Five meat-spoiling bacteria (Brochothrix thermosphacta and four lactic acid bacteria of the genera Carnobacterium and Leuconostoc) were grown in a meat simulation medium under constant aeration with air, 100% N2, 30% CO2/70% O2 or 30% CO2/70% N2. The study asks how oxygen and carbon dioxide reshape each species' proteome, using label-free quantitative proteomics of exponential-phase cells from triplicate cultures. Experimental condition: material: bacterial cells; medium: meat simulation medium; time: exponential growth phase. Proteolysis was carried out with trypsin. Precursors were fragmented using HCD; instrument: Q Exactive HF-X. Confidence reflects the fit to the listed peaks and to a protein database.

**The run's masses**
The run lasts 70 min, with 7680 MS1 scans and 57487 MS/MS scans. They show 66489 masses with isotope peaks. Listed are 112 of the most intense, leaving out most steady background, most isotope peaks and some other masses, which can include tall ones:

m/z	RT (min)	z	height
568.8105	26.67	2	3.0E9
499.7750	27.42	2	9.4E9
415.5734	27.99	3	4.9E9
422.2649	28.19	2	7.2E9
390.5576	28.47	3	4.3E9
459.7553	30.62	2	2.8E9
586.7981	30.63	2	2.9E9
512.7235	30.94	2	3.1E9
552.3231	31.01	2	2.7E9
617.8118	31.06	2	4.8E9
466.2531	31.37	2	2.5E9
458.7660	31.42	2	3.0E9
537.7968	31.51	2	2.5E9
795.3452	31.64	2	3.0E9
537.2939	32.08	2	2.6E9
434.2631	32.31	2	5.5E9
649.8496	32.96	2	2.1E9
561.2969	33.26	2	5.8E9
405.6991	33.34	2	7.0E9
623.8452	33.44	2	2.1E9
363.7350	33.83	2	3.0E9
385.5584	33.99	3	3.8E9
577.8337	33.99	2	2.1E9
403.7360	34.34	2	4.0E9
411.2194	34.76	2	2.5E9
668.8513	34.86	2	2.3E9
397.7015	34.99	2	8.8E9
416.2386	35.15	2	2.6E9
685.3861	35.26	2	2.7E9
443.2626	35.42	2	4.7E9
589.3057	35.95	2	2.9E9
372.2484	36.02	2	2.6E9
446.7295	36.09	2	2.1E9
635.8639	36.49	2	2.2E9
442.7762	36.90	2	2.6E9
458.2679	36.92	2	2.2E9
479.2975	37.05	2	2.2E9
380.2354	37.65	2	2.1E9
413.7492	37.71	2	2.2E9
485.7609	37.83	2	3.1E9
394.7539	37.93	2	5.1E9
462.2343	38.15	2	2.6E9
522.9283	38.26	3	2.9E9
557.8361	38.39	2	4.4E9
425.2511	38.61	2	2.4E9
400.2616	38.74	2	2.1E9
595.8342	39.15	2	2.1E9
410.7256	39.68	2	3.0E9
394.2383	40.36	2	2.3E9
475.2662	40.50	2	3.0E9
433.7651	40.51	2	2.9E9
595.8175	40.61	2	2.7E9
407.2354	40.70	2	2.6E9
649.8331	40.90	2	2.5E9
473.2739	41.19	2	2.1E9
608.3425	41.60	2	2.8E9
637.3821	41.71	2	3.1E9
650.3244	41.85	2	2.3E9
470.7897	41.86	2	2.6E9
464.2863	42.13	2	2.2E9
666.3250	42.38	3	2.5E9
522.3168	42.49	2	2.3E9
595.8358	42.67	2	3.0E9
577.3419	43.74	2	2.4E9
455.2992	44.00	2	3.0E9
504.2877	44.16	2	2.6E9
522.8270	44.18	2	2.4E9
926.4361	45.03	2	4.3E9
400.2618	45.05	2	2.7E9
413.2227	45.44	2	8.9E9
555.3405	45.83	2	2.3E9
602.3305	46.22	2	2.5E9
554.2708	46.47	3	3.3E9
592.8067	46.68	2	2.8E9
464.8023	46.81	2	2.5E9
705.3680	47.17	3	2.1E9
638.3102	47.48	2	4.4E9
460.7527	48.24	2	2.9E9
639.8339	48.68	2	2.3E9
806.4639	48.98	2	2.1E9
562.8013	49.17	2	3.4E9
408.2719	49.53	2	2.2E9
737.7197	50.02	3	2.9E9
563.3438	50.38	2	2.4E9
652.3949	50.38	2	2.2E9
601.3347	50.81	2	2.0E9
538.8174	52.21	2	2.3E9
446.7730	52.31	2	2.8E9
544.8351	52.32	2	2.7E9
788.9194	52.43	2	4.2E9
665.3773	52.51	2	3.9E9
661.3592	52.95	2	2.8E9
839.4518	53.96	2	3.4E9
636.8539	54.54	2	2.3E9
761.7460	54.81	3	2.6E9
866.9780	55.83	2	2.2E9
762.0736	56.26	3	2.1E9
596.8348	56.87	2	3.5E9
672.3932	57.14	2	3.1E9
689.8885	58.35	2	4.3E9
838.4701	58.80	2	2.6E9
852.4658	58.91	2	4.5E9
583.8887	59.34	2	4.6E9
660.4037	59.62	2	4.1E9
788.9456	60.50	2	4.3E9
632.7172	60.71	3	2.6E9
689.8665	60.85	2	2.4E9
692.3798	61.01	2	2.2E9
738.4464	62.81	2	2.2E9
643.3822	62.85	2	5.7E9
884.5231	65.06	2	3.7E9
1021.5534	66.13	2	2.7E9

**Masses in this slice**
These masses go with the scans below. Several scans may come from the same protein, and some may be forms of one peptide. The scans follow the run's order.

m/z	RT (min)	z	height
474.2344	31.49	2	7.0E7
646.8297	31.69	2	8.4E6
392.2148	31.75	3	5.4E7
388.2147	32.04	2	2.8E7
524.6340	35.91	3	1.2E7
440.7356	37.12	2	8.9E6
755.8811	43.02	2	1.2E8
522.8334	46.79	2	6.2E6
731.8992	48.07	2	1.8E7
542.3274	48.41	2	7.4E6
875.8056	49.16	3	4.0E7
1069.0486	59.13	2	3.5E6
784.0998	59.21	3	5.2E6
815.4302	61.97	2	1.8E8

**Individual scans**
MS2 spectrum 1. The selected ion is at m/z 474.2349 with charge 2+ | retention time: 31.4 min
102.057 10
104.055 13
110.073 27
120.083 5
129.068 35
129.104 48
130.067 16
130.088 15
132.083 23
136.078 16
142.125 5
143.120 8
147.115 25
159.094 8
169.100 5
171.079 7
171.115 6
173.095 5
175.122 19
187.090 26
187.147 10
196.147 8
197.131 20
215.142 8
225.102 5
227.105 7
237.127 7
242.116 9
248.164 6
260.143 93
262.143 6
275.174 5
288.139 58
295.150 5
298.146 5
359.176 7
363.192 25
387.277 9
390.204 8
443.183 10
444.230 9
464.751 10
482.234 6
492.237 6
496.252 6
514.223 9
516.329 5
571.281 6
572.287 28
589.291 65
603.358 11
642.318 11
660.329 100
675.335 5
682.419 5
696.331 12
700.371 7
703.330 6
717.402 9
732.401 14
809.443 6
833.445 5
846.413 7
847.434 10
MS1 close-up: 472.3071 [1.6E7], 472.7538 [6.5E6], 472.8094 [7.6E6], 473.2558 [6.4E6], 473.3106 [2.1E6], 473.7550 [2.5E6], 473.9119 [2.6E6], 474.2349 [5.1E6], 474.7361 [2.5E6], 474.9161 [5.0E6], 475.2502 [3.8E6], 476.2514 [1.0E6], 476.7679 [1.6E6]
Interpreted peaks: y(1) (147.12) | y(2) (262.14) | y(3) (363.19) | y(4) (492.24) | y(5) (589.29) | y(5)++ (295.15) | y(6) (660.33) | y(7) (846.41) | b(2) (288.14) | b(3) (359.18) | y(1)-H2O (129.10) | y(1)-NH3 (130.09) | y(5)-H2O (571.28) | y(6)-H2O (642.32) | a(2) (260.14) | int. AP (169.10) | int. PE (227.11) | int. APE (298.15) | int. PETD (443.18) | Imm-E (102.06) | Imm-W (159.09)
Candidates, best first:
1. TWAPETDK (prob. 99%)
Protein: Ribonucleoside-diphosphate reductase (CNY62_10775, A0A1D2L5W9)

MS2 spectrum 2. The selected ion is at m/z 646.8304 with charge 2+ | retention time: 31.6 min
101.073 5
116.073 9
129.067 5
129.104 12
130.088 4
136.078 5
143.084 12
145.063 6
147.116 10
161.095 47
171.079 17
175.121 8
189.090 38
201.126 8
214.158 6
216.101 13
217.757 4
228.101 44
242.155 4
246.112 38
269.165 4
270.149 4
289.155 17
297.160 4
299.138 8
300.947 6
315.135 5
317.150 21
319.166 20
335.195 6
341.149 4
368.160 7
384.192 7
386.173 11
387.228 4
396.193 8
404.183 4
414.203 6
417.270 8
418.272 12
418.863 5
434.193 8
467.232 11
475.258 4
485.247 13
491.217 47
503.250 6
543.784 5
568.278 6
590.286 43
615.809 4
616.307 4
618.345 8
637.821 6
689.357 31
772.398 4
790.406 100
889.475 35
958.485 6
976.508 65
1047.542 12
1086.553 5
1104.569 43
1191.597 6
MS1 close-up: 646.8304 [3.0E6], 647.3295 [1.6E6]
Interpreted peaks: y(1) (147.12) | y(3) (319.17) | y(4) (434.19) | y(5) (491.22) | y(6) (590.29) | y(7) (689.36) | y(8) (790.41) | y(9) (889.48) | y(10) (976.51) | y(11) (1047.54) | y(12) (1104.57) | y(13) (1191.60) | b(2) (189.09) | b(3) (246.11) | b(4) (317.15) | b(5) (404.18) | b(6) (503.25) | y(1)-H2O (129.10) | y(1)-NH3 (130.09) | y(8)-H2O (772.40) | y(12)-H2O (1086.55) | y(12)-H2O++ (543.78) | b(2)-H2O (171.08) | b(3)-H2O (228.10) | b(4)-H2O (299.14) | b(5)-H2O (386.17) | b(6)-H2O (485.25) | a(2) (161.10) | a(4) (289.16) | a(6) (475.26) | precursor-H2O++ (637.82) | int. GA-CO (101.07) | int. GA (129.07) | int. SG (145.06) | int. VT (201.13) | int. SGA (216.10) | int. SVTV (387.23)
Candidates, best first:
1. TSGASVTVVGDGDK (prob. 99%)
Protein: Penicillin-binding protein (BTBSAS_30099, A0A1D2KPS3)

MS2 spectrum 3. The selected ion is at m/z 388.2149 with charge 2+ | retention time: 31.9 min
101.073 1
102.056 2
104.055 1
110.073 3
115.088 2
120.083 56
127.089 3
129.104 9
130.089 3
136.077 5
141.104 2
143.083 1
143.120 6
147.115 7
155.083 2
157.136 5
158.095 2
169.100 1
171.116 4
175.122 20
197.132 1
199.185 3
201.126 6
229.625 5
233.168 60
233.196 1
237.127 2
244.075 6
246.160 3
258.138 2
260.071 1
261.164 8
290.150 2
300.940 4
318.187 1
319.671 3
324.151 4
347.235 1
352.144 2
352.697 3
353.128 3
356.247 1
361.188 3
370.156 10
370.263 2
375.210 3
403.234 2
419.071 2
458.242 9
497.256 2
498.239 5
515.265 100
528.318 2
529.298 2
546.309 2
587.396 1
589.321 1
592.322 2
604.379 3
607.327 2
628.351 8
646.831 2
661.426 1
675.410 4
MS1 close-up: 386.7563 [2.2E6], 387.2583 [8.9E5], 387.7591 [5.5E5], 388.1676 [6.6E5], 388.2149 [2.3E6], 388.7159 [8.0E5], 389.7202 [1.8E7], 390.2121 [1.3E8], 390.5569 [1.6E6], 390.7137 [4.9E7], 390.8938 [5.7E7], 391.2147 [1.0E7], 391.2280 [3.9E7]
Interpreted peaks: y(1) (175.12) | y(2) (290.15) | y(3) (361.19) | y(4) (458.24) | y(4)++ (229.63) | y(5) (515.27) | y(5)++ (258.14) | y(6) (628.35) | b(2) (261.16) | b(3) (318.19) | y(1)-NH3 (158.10) | y(5)-H2O (497.26) | y(5)-NH3 (498.24) | a(2) (233.17) | int. GP-CO (127.09) | int. PA-CO (141.10) | int. IG-CO (143.12) | int. GP (155.08) | int. PA (169.10) | int. IG (171.12) | Imm-F (120.08)
Candidates, best first:
1. FIGPADR (prob. 99%)
Protein: GTP cyclohydrolase 1 type 2 homolog (BTBSAS_230030, A0A2X0Q454)

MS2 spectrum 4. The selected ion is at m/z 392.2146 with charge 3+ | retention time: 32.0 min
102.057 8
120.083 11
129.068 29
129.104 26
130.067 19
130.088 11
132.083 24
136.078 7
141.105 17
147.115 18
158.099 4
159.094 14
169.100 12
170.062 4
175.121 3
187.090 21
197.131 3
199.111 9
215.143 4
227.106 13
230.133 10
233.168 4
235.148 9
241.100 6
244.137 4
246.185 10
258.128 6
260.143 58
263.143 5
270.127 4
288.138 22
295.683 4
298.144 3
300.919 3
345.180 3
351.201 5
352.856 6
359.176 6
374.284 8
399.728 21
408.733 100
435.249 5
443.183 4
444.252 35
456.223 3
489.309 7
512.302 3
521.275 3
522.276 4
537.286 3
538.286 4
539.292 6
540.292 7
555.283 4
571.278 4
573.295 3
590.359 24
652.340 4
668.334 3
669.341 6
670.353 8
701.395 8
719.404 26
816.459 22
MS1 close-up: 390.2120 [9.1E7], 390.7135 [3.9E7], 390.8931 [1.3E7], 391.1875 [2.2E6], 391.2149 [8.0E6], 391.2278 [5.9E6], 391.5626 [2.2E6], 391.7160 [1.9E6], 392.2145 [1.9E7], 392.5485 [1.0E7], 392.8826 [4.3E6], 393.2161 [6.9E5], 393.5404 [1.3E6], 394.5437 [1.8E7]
Compared with scan 1, the neutral mass is about 227.17 Da heavier. Shared peaks include scan 1's b(2), b(3) and y(1). Shifted by that mass, divided by the ion's charge: that scan's y(2) to 489.31 (y(4) here), y(3) to 590.36 (y(5) here), y(4) to 719.40 (y(6) here), y(5) to 816.46 (y(7) here), y(5)++ to 408.73 (y(7)++ here).
Interpreted peaks: y(1) (147.12) | y(2) (246.19) | y(3) (374.28) | y(4) (489.31) | y(5) (590.36) | y(5)++ (295.68) | y(6) (719.40) | y(7) (816.46) | y(7)++ (408.73) | y(8)++ (444.25) | b(2) (288.14) | b(3) (359.18) | y(1)-H2O (129.10) | y(1)-NH3 (130.09) | y(6)-H2O (701.40) | y(6)-H2O++ (351.20) | y(7)-H2O++ (399.73) | y(8)-H2O++ (435.25) | b(2)-H2O (270.13) | a(2) (260.14) | int. AP-CO (141.11) | int. AP (169.10) | int. PE-CO (199.11) | int. PE (227.11) | int. WA-CO (230.13) | int. WA (258.13) | int. APE (298.14) | int. TDK (345.18) | int. PETD (443.18) | int. PETDK (571.28) | int. PETDKV (670.35) | Imm-E (102.06) | Imm-W (159.09)
Candidates, best first:
1. TWAPETDKVK (prob. 99%)
Protein: Ribonucleoside-diphosphate reductase (CNY62_10775, A0A1D2L5W9)

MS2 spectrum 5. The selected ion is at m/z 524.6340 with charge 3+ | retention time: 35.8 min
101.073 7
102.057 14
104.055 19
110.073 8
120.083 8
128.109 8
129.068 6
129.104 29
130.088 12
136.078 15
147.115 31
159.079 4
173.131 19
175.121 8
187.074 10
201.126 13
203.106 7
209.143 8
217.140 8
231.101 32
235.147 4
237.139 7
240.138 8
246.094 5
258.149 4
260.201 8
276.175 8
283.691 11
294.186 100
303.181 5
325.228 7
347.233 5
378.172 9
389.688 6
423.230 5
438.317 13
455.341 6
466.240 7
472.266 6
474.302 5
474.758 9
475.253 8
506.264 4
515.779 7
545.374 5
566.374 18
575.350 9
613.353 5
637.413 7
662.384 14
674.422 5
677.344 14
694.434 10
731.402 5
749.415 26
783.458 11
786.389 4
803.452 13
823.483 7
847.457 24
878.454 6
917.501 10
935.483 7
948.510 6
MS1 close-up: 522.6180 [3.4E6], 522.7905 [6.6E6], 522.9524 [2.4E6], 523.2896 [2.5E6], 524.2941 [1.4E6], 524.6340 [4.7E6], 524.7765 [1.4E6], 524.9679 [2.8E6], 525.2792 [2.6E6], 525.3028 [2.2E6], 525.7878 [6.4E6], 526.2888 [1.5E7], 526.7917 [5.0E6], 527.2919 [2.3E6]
Interpreted peaks: y(1) (147.12) | y(2) (260.20) | y(4) (474.30) | y(5) (575.35) | y(6) (662.38) | y(7) (749.42) | y(8) (878.45) | y(9) (935.48) | b(3) (325.23) | b(4) (438.32) | b(5) (566.37) | b(5)++ (283.69) | b(6) (637.41) | b(7) (694.43) | b(8) (823.48) | y(1)-H2O (129.10) | y(1)-NH3 (130.09) | y(7)-H2O (731.40) | Imm-Q (101.07) | Imm-E (102.06)
Candidates, best first:
1. KPVIQAGESSTDVIK (prob. 99%)
Protein: Penicillin-binding protein (BTBSAS_30099, A0A1D2KPS3)

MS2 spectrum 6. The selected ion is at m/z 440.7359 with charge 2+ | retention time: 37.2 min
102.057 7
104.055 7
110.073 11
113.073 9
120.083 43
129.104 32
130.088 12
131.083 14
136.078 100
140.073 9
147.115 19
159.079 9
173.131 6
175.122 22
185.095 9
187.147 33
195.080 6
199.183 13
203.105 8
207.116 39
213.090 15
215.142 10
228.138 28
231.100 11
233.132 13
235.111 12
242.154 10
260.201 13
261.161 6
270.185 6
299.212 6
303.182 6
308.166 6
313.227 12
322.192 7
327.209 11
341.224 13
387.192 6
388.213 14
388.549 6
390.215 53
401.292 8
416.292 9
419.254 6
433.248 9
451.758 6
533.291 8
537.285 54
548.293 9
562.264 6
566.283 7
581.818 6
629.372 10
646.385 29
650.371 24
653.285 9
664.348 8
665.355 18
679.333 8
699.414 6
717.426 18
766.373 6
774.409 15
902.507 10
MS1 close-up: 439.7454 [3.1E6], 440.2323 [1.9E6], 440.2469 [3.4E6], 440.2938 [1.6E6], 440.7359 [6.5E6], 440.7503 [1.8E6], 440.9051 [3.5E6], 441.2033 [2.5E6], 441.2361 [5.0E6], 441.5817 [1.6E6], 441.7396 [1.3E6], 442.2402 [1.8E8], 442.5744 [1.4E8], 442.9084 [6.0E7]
Interpreted peaks: y(1) (175.12) | y(2) (303.18) | y(3) (390.22) | y(4) (537.29) | y(5) (650.37) | b(2) (231.10) | b(2)-H2O (213.09) | a(1) (102.06) | a(2) (203.11) | Imm-F (120.08)
Candidates, best first:
1. ETLFSQR (prob. 99%)
Protein: Penicillin-binding protein (BTBSAS_30099, A0A1D2KPS3)

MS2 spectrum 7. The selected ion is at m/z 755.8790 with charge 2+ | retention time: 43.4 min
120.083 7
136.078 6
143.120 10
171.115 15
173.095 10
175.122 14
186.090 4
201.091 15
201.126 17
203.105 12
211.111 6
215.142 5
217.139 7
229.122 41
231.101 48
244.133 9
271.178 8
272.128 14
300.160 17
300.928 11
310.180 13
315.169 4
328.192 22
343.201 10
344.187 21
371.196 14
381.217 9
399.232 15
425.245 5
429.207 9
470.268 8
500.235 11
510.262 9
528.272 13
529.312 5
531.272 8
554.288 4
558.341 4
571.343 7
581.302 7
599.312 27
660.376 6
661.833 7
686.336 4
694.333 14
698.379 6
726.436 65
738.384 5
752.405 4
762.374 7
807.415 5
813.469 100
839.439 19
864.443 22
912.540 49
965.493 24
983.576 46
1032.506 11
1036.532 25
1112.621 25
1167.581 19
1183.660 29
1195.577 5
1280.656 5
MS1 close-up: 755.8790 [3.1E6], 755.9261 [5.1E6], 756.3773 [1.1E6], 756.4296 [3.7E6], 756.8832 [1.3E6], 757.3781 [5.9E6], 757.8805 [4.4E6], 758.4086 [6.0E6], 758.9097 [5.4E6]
Interpreted peaks: y(1) (175.12) | y(4) (531.27) | y(5) (694.33) | y(6) (807.42) | y(7) (864.44) | y(8) (965.49) | y(9) (1036.53) | y(10) (1167.58) | y(11) (1280.66) | b(2) (231.10) | b(3) (344.19) | y(9)-NH3++ (510.26) | b(7)-H2O (686.34) | a(2) (203.11) | int. ATGL (343.20) | Imm-Y (136.08)
Candidates, best first:
1. TEIMATGLYNQNR (prob. 99%)
Protein: Ribonucleoside-diphosphate reductase (CNY62_10775, A0A1D2L5W9)
Likely co-fragmented peptide: EVVAEAVSPAAAAAVR, 2+, precursor 755.93. Ions: b(2) (229.12) | b(3) (328.19) | b(4) (399.23) | b(5) (528.27) | y(6) (558.34) | b(6) (599.31) | b(7) (698.38) | y(8) (726.44) | y(9) (813.47) | y(10) (912.54) | y(11) (983.58) | y(12) (1112.62) | y(13) (1183.66)

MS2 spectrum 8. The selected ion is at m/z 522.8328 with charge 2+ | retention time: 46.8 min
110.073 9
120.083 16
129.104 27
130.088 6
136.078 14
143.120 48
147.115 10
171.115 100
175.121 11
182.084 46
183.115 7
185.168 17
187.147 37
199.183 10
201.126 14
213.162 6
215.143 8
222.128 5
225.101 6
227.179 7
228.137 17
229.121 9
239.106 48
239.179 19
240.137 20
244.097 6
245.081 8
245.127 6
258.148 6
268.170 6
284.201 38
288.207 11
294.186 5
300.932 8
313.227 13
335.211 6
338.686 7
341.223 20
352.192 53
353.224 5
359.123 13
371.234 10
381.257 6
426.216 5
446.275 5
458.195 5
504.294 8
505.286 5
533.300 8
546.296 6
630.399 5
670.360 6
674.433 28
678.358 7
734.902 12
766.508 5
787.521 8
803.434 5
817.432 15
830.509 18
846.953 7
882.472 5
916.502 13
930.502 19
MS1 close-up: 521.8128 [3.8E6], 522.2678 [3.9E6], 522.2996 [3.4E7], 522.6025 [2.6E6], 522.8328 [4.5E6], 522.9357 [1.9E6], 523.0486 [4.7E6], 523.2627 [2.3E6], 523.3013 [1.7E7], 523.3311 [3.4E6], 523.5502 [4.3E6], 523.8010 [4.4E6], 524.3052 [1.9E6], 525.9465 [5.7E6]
Interpreted peaks: y(1) (147.12) | y(2) (294.19) | y(6) (674.43) | y(7) (787.52) | b(2) (258.15) | b(3) (371.23) | y(1)-H2O (129.10) | y(1)-NH3 (130.09) | b(2)-H2O (240.14) | b(3)-H2O (353.22) | Imm-F (120.08)
Candidates, best first:
1. EKLPGIIFK (prob. 60%)
Protein: Penicillin-binding protein (BTBSAS_30099, A0A1D2KPS3), if the peptide is right

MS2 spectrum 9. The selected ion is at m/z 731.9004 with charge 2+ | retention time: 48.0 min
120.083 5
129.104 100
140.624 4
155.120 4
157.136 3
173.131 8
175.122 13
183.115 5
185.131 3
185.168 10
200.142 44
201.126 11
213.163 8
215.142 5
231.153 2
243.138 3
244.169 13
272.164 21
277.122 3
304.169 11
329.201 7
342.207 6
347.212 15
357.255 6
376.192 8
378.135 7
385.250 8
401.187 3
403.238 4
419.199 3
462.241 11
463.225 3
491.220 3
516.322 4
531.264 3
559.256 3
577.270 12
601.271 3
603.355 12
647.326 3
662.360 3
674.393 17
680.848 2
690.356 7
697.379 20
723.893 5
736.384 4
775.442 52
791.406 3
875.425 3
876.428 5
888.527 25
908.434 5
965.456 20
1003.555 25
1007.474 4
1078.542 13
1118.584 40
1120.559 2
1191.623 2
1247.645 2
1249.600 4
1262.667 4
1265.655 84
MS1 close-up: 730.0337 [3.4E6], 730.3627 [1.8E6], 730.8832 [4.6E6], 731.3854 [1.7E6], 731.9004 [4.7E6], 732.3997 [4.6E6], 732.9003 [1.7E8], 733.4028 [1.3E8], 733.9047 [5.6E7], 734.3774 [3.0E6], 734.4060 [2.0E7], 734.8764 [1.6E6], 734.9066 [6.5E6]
Interpreted peaks: y(1) (175.12) | y(6) (736.38) | y(8) (908.43) | y(9) (965.46) | y(10) (1078.54) | y(11) (1191.62) | y(12) (1262.67) | b(2) (201.13) | b(3) (272.16) | b(4) (385.25) | y(10)-NH3++ (531.26) | b(2)-H2O (183.12) | a(2) (173.13) | a(3) (244.17) | a(4) (357.26)
Candidates, best first:
1. TVAILGGDGNNYIR (prob. 99%)
Protein: GTP cyclohydrolase 1 type 2 homolog (BTBSAS_230030, A0A2X0Q454)

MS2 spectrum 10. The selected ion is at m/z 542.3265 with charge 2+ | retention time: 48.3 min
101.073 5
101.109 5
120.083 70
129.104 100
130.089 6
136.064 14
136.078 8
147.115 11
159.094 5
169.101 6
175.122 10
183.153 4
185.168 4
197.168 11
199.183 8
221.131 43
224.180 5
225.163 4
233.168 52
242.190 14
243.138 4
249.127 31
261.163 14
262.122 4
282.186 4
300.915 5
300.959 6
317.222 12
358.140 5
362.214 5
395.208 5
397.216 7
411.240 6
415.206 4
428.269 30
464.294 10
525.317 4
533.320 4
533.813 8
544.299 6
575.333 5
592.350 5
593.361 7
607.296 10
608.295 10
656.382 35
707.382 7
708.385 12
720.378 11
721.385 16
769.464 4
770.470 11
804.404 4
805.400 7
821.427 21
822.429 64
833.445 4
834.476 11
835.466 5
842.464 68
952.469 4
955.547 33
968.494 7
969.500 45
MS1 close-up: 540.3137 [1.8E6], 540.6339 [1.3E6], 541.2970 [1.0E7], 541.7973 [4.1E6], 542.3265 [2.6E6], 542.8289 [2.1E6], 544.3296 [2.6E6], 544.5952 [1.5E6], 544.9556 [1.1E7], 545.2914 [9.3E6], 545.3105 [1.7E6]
Interpreted peaks: y(1) (175.12) | y(7) (842.46) | y(8) (955.55) | b(2) (242.19) | b(3) (428.27) | b(5) (656.38) | b(2)-H2O (224.18) | b(2)-NH3 (225.16) | b(3)-NH3 (411.24) | b(7)-NH3++ (397.22) | a(1) (101.11) | precursor-H2O++ (533.32) | precursor-NH3++ (533.81) | int. LWD (415.21) | Imm-W (159.09)
Candidates, best first:
1. KLWDLPGVR (prob. 99%)
Protein: GTP cyclohydrolase 1 type 2 homolog (BTBSAS_230030, A0A2X0Q454)

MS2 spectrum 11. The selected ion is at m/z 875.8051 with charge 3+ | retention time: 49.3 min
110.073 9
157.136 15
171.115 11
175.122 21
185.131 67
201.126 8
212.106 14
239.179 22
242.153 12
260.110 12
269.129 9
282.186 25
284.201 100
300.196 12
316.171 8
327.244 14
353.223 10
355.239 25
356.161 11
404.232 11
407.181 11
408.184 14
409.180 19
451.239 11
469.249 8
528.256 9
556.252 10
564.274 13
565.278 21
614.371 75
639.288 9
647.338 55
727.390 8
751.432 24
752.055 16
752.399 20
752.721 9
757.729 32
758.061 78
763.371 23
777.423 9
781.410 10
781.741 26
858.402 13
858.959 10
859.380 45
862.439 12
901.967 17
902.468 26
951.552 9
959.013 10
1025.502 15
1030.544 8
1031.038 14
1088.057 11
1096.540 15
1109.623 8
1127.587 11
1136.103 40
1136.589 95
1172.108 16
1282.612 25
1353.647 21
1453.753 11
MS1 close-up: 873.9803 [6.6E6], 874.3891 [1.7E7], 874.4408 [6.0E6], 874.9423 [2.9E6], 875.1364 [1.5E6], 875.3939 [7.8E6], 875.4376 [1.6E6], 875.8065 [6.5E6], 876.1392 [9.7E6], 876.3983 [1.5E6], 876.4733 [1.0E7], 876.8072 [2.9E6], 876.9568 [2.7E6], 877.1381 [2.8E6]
Interpreted peaks: y(1) (175.12) | y(3) (404.23) | y(5) (614.37) | y(6) (751.43) | y(8) (951.55) | y(10) (1109.62) | y(13) (1453.75) | y(13)++ (727.39) | y(16)++ (901.97) | y(19)++ (1030.54) | y(22)+++ (781.41) | b(2) (185.13) | b(3) (284.20) | b(4) (355.24) | a(2) (157.14) | a(4) (327.24) | int. AVA (242.15) | int. PNG (269.13) | int. PNGS (356.16) | int. PNGSI (469.25) | Imm-H (110.07) | y(22)+++ isotope (781.74) | y(16)++ isotope (902.47) | y(19)++ isotope (1031.04)
Candidates, best first:
1. LAVAPNGSISYVNETSASLHPITQR (prob. 99%)
Protein: Ribonucleoside-diphosphate reductase (CNY62_10775, A0A1D2L5W9)
Likely co-fragmented peptide: VTVVAGEAYVGEDSSIR, 2+, precursor 876.45. Ions: b(2) (201.13) | b(3) (300.20) | y(7) (763.37) | y(8) (862.44) | y(9) (1025.50) | y(10) (1096.54) | y(12) (1282.61) | y(13) (1353.65)

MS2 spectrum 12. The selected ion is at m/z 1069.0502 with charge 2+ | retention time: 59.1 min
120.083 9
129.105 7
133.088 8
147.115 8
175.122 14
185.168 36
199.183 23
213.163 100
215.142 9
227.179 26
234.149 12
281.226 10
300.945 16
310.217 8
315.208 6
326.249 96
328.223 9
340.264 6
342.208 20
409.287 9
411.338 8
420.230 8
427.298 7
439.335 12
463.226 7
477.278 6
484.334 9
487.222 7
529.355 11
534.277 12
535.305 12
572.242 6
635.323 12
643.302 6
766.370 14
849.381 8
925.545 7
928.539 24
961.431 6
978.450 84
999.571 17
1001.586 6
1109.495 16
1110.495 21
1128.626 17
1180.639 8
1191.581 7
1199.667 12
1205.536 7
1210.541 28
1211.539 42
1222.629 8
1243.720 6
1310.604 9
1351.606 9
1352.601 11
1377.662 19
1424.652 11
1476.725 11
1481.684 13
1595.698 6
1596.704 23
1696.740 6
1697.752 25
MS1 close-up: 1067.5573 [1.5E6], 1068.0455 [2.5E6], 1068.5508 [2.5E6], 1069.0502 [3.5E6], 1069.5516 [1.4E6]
Interpreted peaks: y(1) (147.12) | y(2) (234.15) | y(3) (420.23) | y(4) (534.28) | y(5) (635.32) | y(6) (766.37) | y(8) (978.45) | y(9) (1109.50) | y(10) (1210.54) | y(12) (1424.65) | y(14) (1595.70) | y(15) (1696.74) | b(2) (213.16) | b(3) (326.25) | b(4) (439.34) | b(9) (925.55) | y(1)-H2O (129.11) | y(8)-NH3 (961.43) | a(2) (185.17) | a(4) (411.34) | int. IL-CO (199.18) | int. LT (215.14) | int. IL (227.18) | int. ILL (340.26) | y(9) isotope (1110.50) | y(10) isotope (1211.54) | y(14) isotope (1596.70) | y(15) isotope (1697.75)
Candidates, best first:
1. VILLTNGN(deam)VTMPDMTNWSK as its M+2 isotope (prob. 80%)
2. VILLTN(deam)GNVTMPDMTNWSK as its M+2 isotope (prob. 10%)
Protein: Penicillin-binding protein (BTBSAS_30099, A0A1D2KPS3)

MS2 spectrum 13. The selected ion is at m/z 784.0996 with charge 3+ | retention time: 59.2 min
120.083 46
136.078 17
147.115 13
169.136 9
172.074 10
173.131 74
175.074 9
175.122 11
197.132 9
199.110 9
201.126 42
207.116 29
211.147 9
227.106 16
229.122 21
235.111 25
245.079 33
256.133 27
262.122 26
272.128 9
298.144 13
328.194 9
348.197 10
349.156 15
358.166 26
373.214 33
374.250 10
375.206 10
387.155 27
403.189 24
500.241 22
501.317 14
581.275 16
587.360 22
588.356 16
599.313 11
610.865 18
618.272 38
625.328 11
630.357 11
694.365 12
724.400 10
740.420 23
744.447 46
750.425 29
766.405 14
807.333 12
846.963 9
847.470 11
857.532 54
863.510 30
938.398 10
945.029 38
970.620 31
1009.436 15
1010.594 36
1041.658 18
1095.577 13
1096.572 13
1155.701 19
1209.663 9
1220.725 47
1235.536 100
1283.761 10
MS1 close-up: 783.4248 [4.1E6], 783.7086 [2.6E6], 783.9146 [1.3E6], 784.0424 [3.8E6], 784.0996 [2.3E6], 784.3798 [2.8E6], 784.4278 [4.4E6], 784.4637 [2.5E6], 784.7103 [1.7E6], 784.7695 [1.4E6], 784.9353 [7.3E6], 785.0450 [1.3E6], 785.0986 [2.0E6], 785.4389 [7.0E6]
Interpreted peaks: y(1) (147.12) | y(3) (373.21) | y(14)++ (846.96) | y(16)++ (945.03) | b(2) (201.13) | b(3) (348.20) | a(2) (173.13) | int. IFN (375.21) | Imm-F (120.08) | Imm-Y (136.08) | y(14)++ isotope (847.47)
Candidates, best first:
1. SIFNPVMQTSLQYLNIKPEK (prob. 90%)
Protein: Penicillin-binding protein (BTBSAS_30099, A0A1D2KPS3)
Likely co-fragmented peptide: GNLGANAILGVSIAAAR, 2+, precursor 784.46. Ions: b(2) (172.07) | y(1) (175.12) | y(6) (588.36) | y(8) (744.45) | y(9) (857.53) | y(10) (970.62) | y(11) (1041.66) | y(12) (1155.70) | y(14) (1283.76)

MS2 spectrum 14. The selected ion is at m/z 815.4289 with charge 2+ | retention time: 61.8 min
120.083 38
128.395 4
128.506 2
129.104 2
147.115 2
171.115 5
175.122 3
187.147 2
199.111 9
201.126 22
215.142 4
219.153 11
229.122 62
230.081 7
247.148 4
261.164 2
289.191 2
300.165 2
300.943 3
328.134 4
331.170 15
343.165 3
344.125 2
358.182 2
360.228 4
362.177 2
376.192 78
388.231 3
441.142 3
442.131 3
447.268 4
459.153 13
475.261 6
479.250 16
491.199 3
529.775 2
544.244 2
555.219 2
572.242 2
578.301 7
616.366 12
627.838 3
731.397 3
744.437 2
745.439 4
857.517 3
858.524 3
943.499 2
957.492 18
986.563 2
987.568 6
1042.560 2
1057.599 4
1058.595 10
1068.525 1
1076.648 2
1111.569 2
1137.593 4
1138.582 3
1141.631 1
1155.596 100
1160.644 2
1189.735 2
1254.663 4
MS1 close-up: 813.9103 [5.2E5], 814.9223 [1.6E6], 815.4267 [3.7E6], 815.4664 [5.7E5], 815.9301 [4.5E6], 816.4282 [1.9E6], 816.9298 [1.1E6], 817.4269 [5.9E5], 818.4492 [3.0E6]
Interpreted peaks: y(1) (175.12) | y(5) (616.37) | y(6) (731.40) | y(8) (957.49) | y(8)++ (479.25) | y(9)++ (529.78) | y(10) (1155.60) | y(10)++ (578.30) | y(11) (1254.66) | y(11)++ (627.84) | b(2) (229.12) | b(3) (376.19) | b(4) (475.26) | y(10)-H2O (1137.59) | b(3)-H2O (358.18) | a(2) (201.13) | a(4) (447.27) | int. PT-CO (171.12) | int. PT (199.11) | int. FV-CO (219.15) | int. FV (247.15) | int. IF (261.16) | Imm-F (120.08)
Candidates, best first:
1. DIFVPTPEDWAALR (prob. 99%)
Protein: Ribonucleoside-diphosphate reductase (CNY62_10775, A0A1D2L5W9)

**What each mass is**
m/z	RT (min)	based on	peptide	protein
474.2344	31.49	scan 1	TWAPETDK	Ribonucleoside-diphosphate reductase (A0A1D2L5W9)
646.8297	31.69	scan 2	TSGASVTVVGDGDK	Penicillin-binding protein (A0A1D2KPS3)
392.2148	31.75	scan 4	TWAPETDKVK	Ribonucleoside-diphosphate reductase (A0A1D2L5W9)
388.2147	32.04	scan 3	FIGPADR	GTP cyclohydrolase 1 type 2 homolog (A0A2X0Q454)
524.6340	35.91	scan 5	KPVIQAGESSTDVIK	Penicillin-binding protein (A0A1D2KPS3)
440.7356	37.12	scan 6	ETLFSQR	Penicillin-binding protein (A0A1D2KPS3)
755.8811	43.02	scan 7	TEIMATGLYNQNR	Ribonucleoside-diphosphate reductase (A0A1D2L5W9)
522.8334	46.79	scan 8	EKLPGIIFK (uncertain)	Penicillin-binding protein (A0A1D2KPS3), if the peptide is right
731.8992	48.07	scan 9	TVAILGGDGNNYIR	GTP cyclohydrolase 1 type 2 homolog (A0A2X0Q454)
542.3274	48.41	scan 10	KLWDLPGVR	GTP cyclohydrolase 1 type 2 homolog (A0A2X0Q454)
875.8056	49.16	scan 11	LAVAPNGSISYVNETSASLHPITQR	Ribonucleoside-diphosphate reductase (A0A1D2L5W9)
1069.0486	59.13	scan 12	VILLTNGN(deam)VTMPDMTNWSK as its M+2 isotope (uncertain)	Penicillin-binding protein (A0A1D2KPS3)
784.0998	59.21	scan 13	SIFNPVMQTSLQYLNIKPEK	Penicillin-binding protein (A0A1D2KPS3)
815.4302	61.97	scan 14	DIFVPTPEDWAALR	Ribonucleoside-diphosphate reductase (A0A1D2L5W9)

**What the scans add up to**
- Scans 1, 4, 7, 11 and 14: 5 peptides of Ribonucleoside-diphosphate reductase (CNY62_10775, A0A1D2L5W9). These scans cover residues 542-551 and 556-607 of its 726 residues.
- Scans 2, 5, 6, 12 and 13: 5 peptides of Penicillin-binding protein (BTBSAS_30099, A0A1D2KPS3). These scans cover residues 56-62, 557-591, 617-630 and 648-666 of its 749 residues. Scan 8 may belong here too.
- Scans 3, 9 and 10: 3 peptides of GTP cyclohydrolase 1 type 2 homolog (BTBSAS_230030, A0A2X0Q454). These scans cover residues 160-175 and 179-192 of its 262 residues.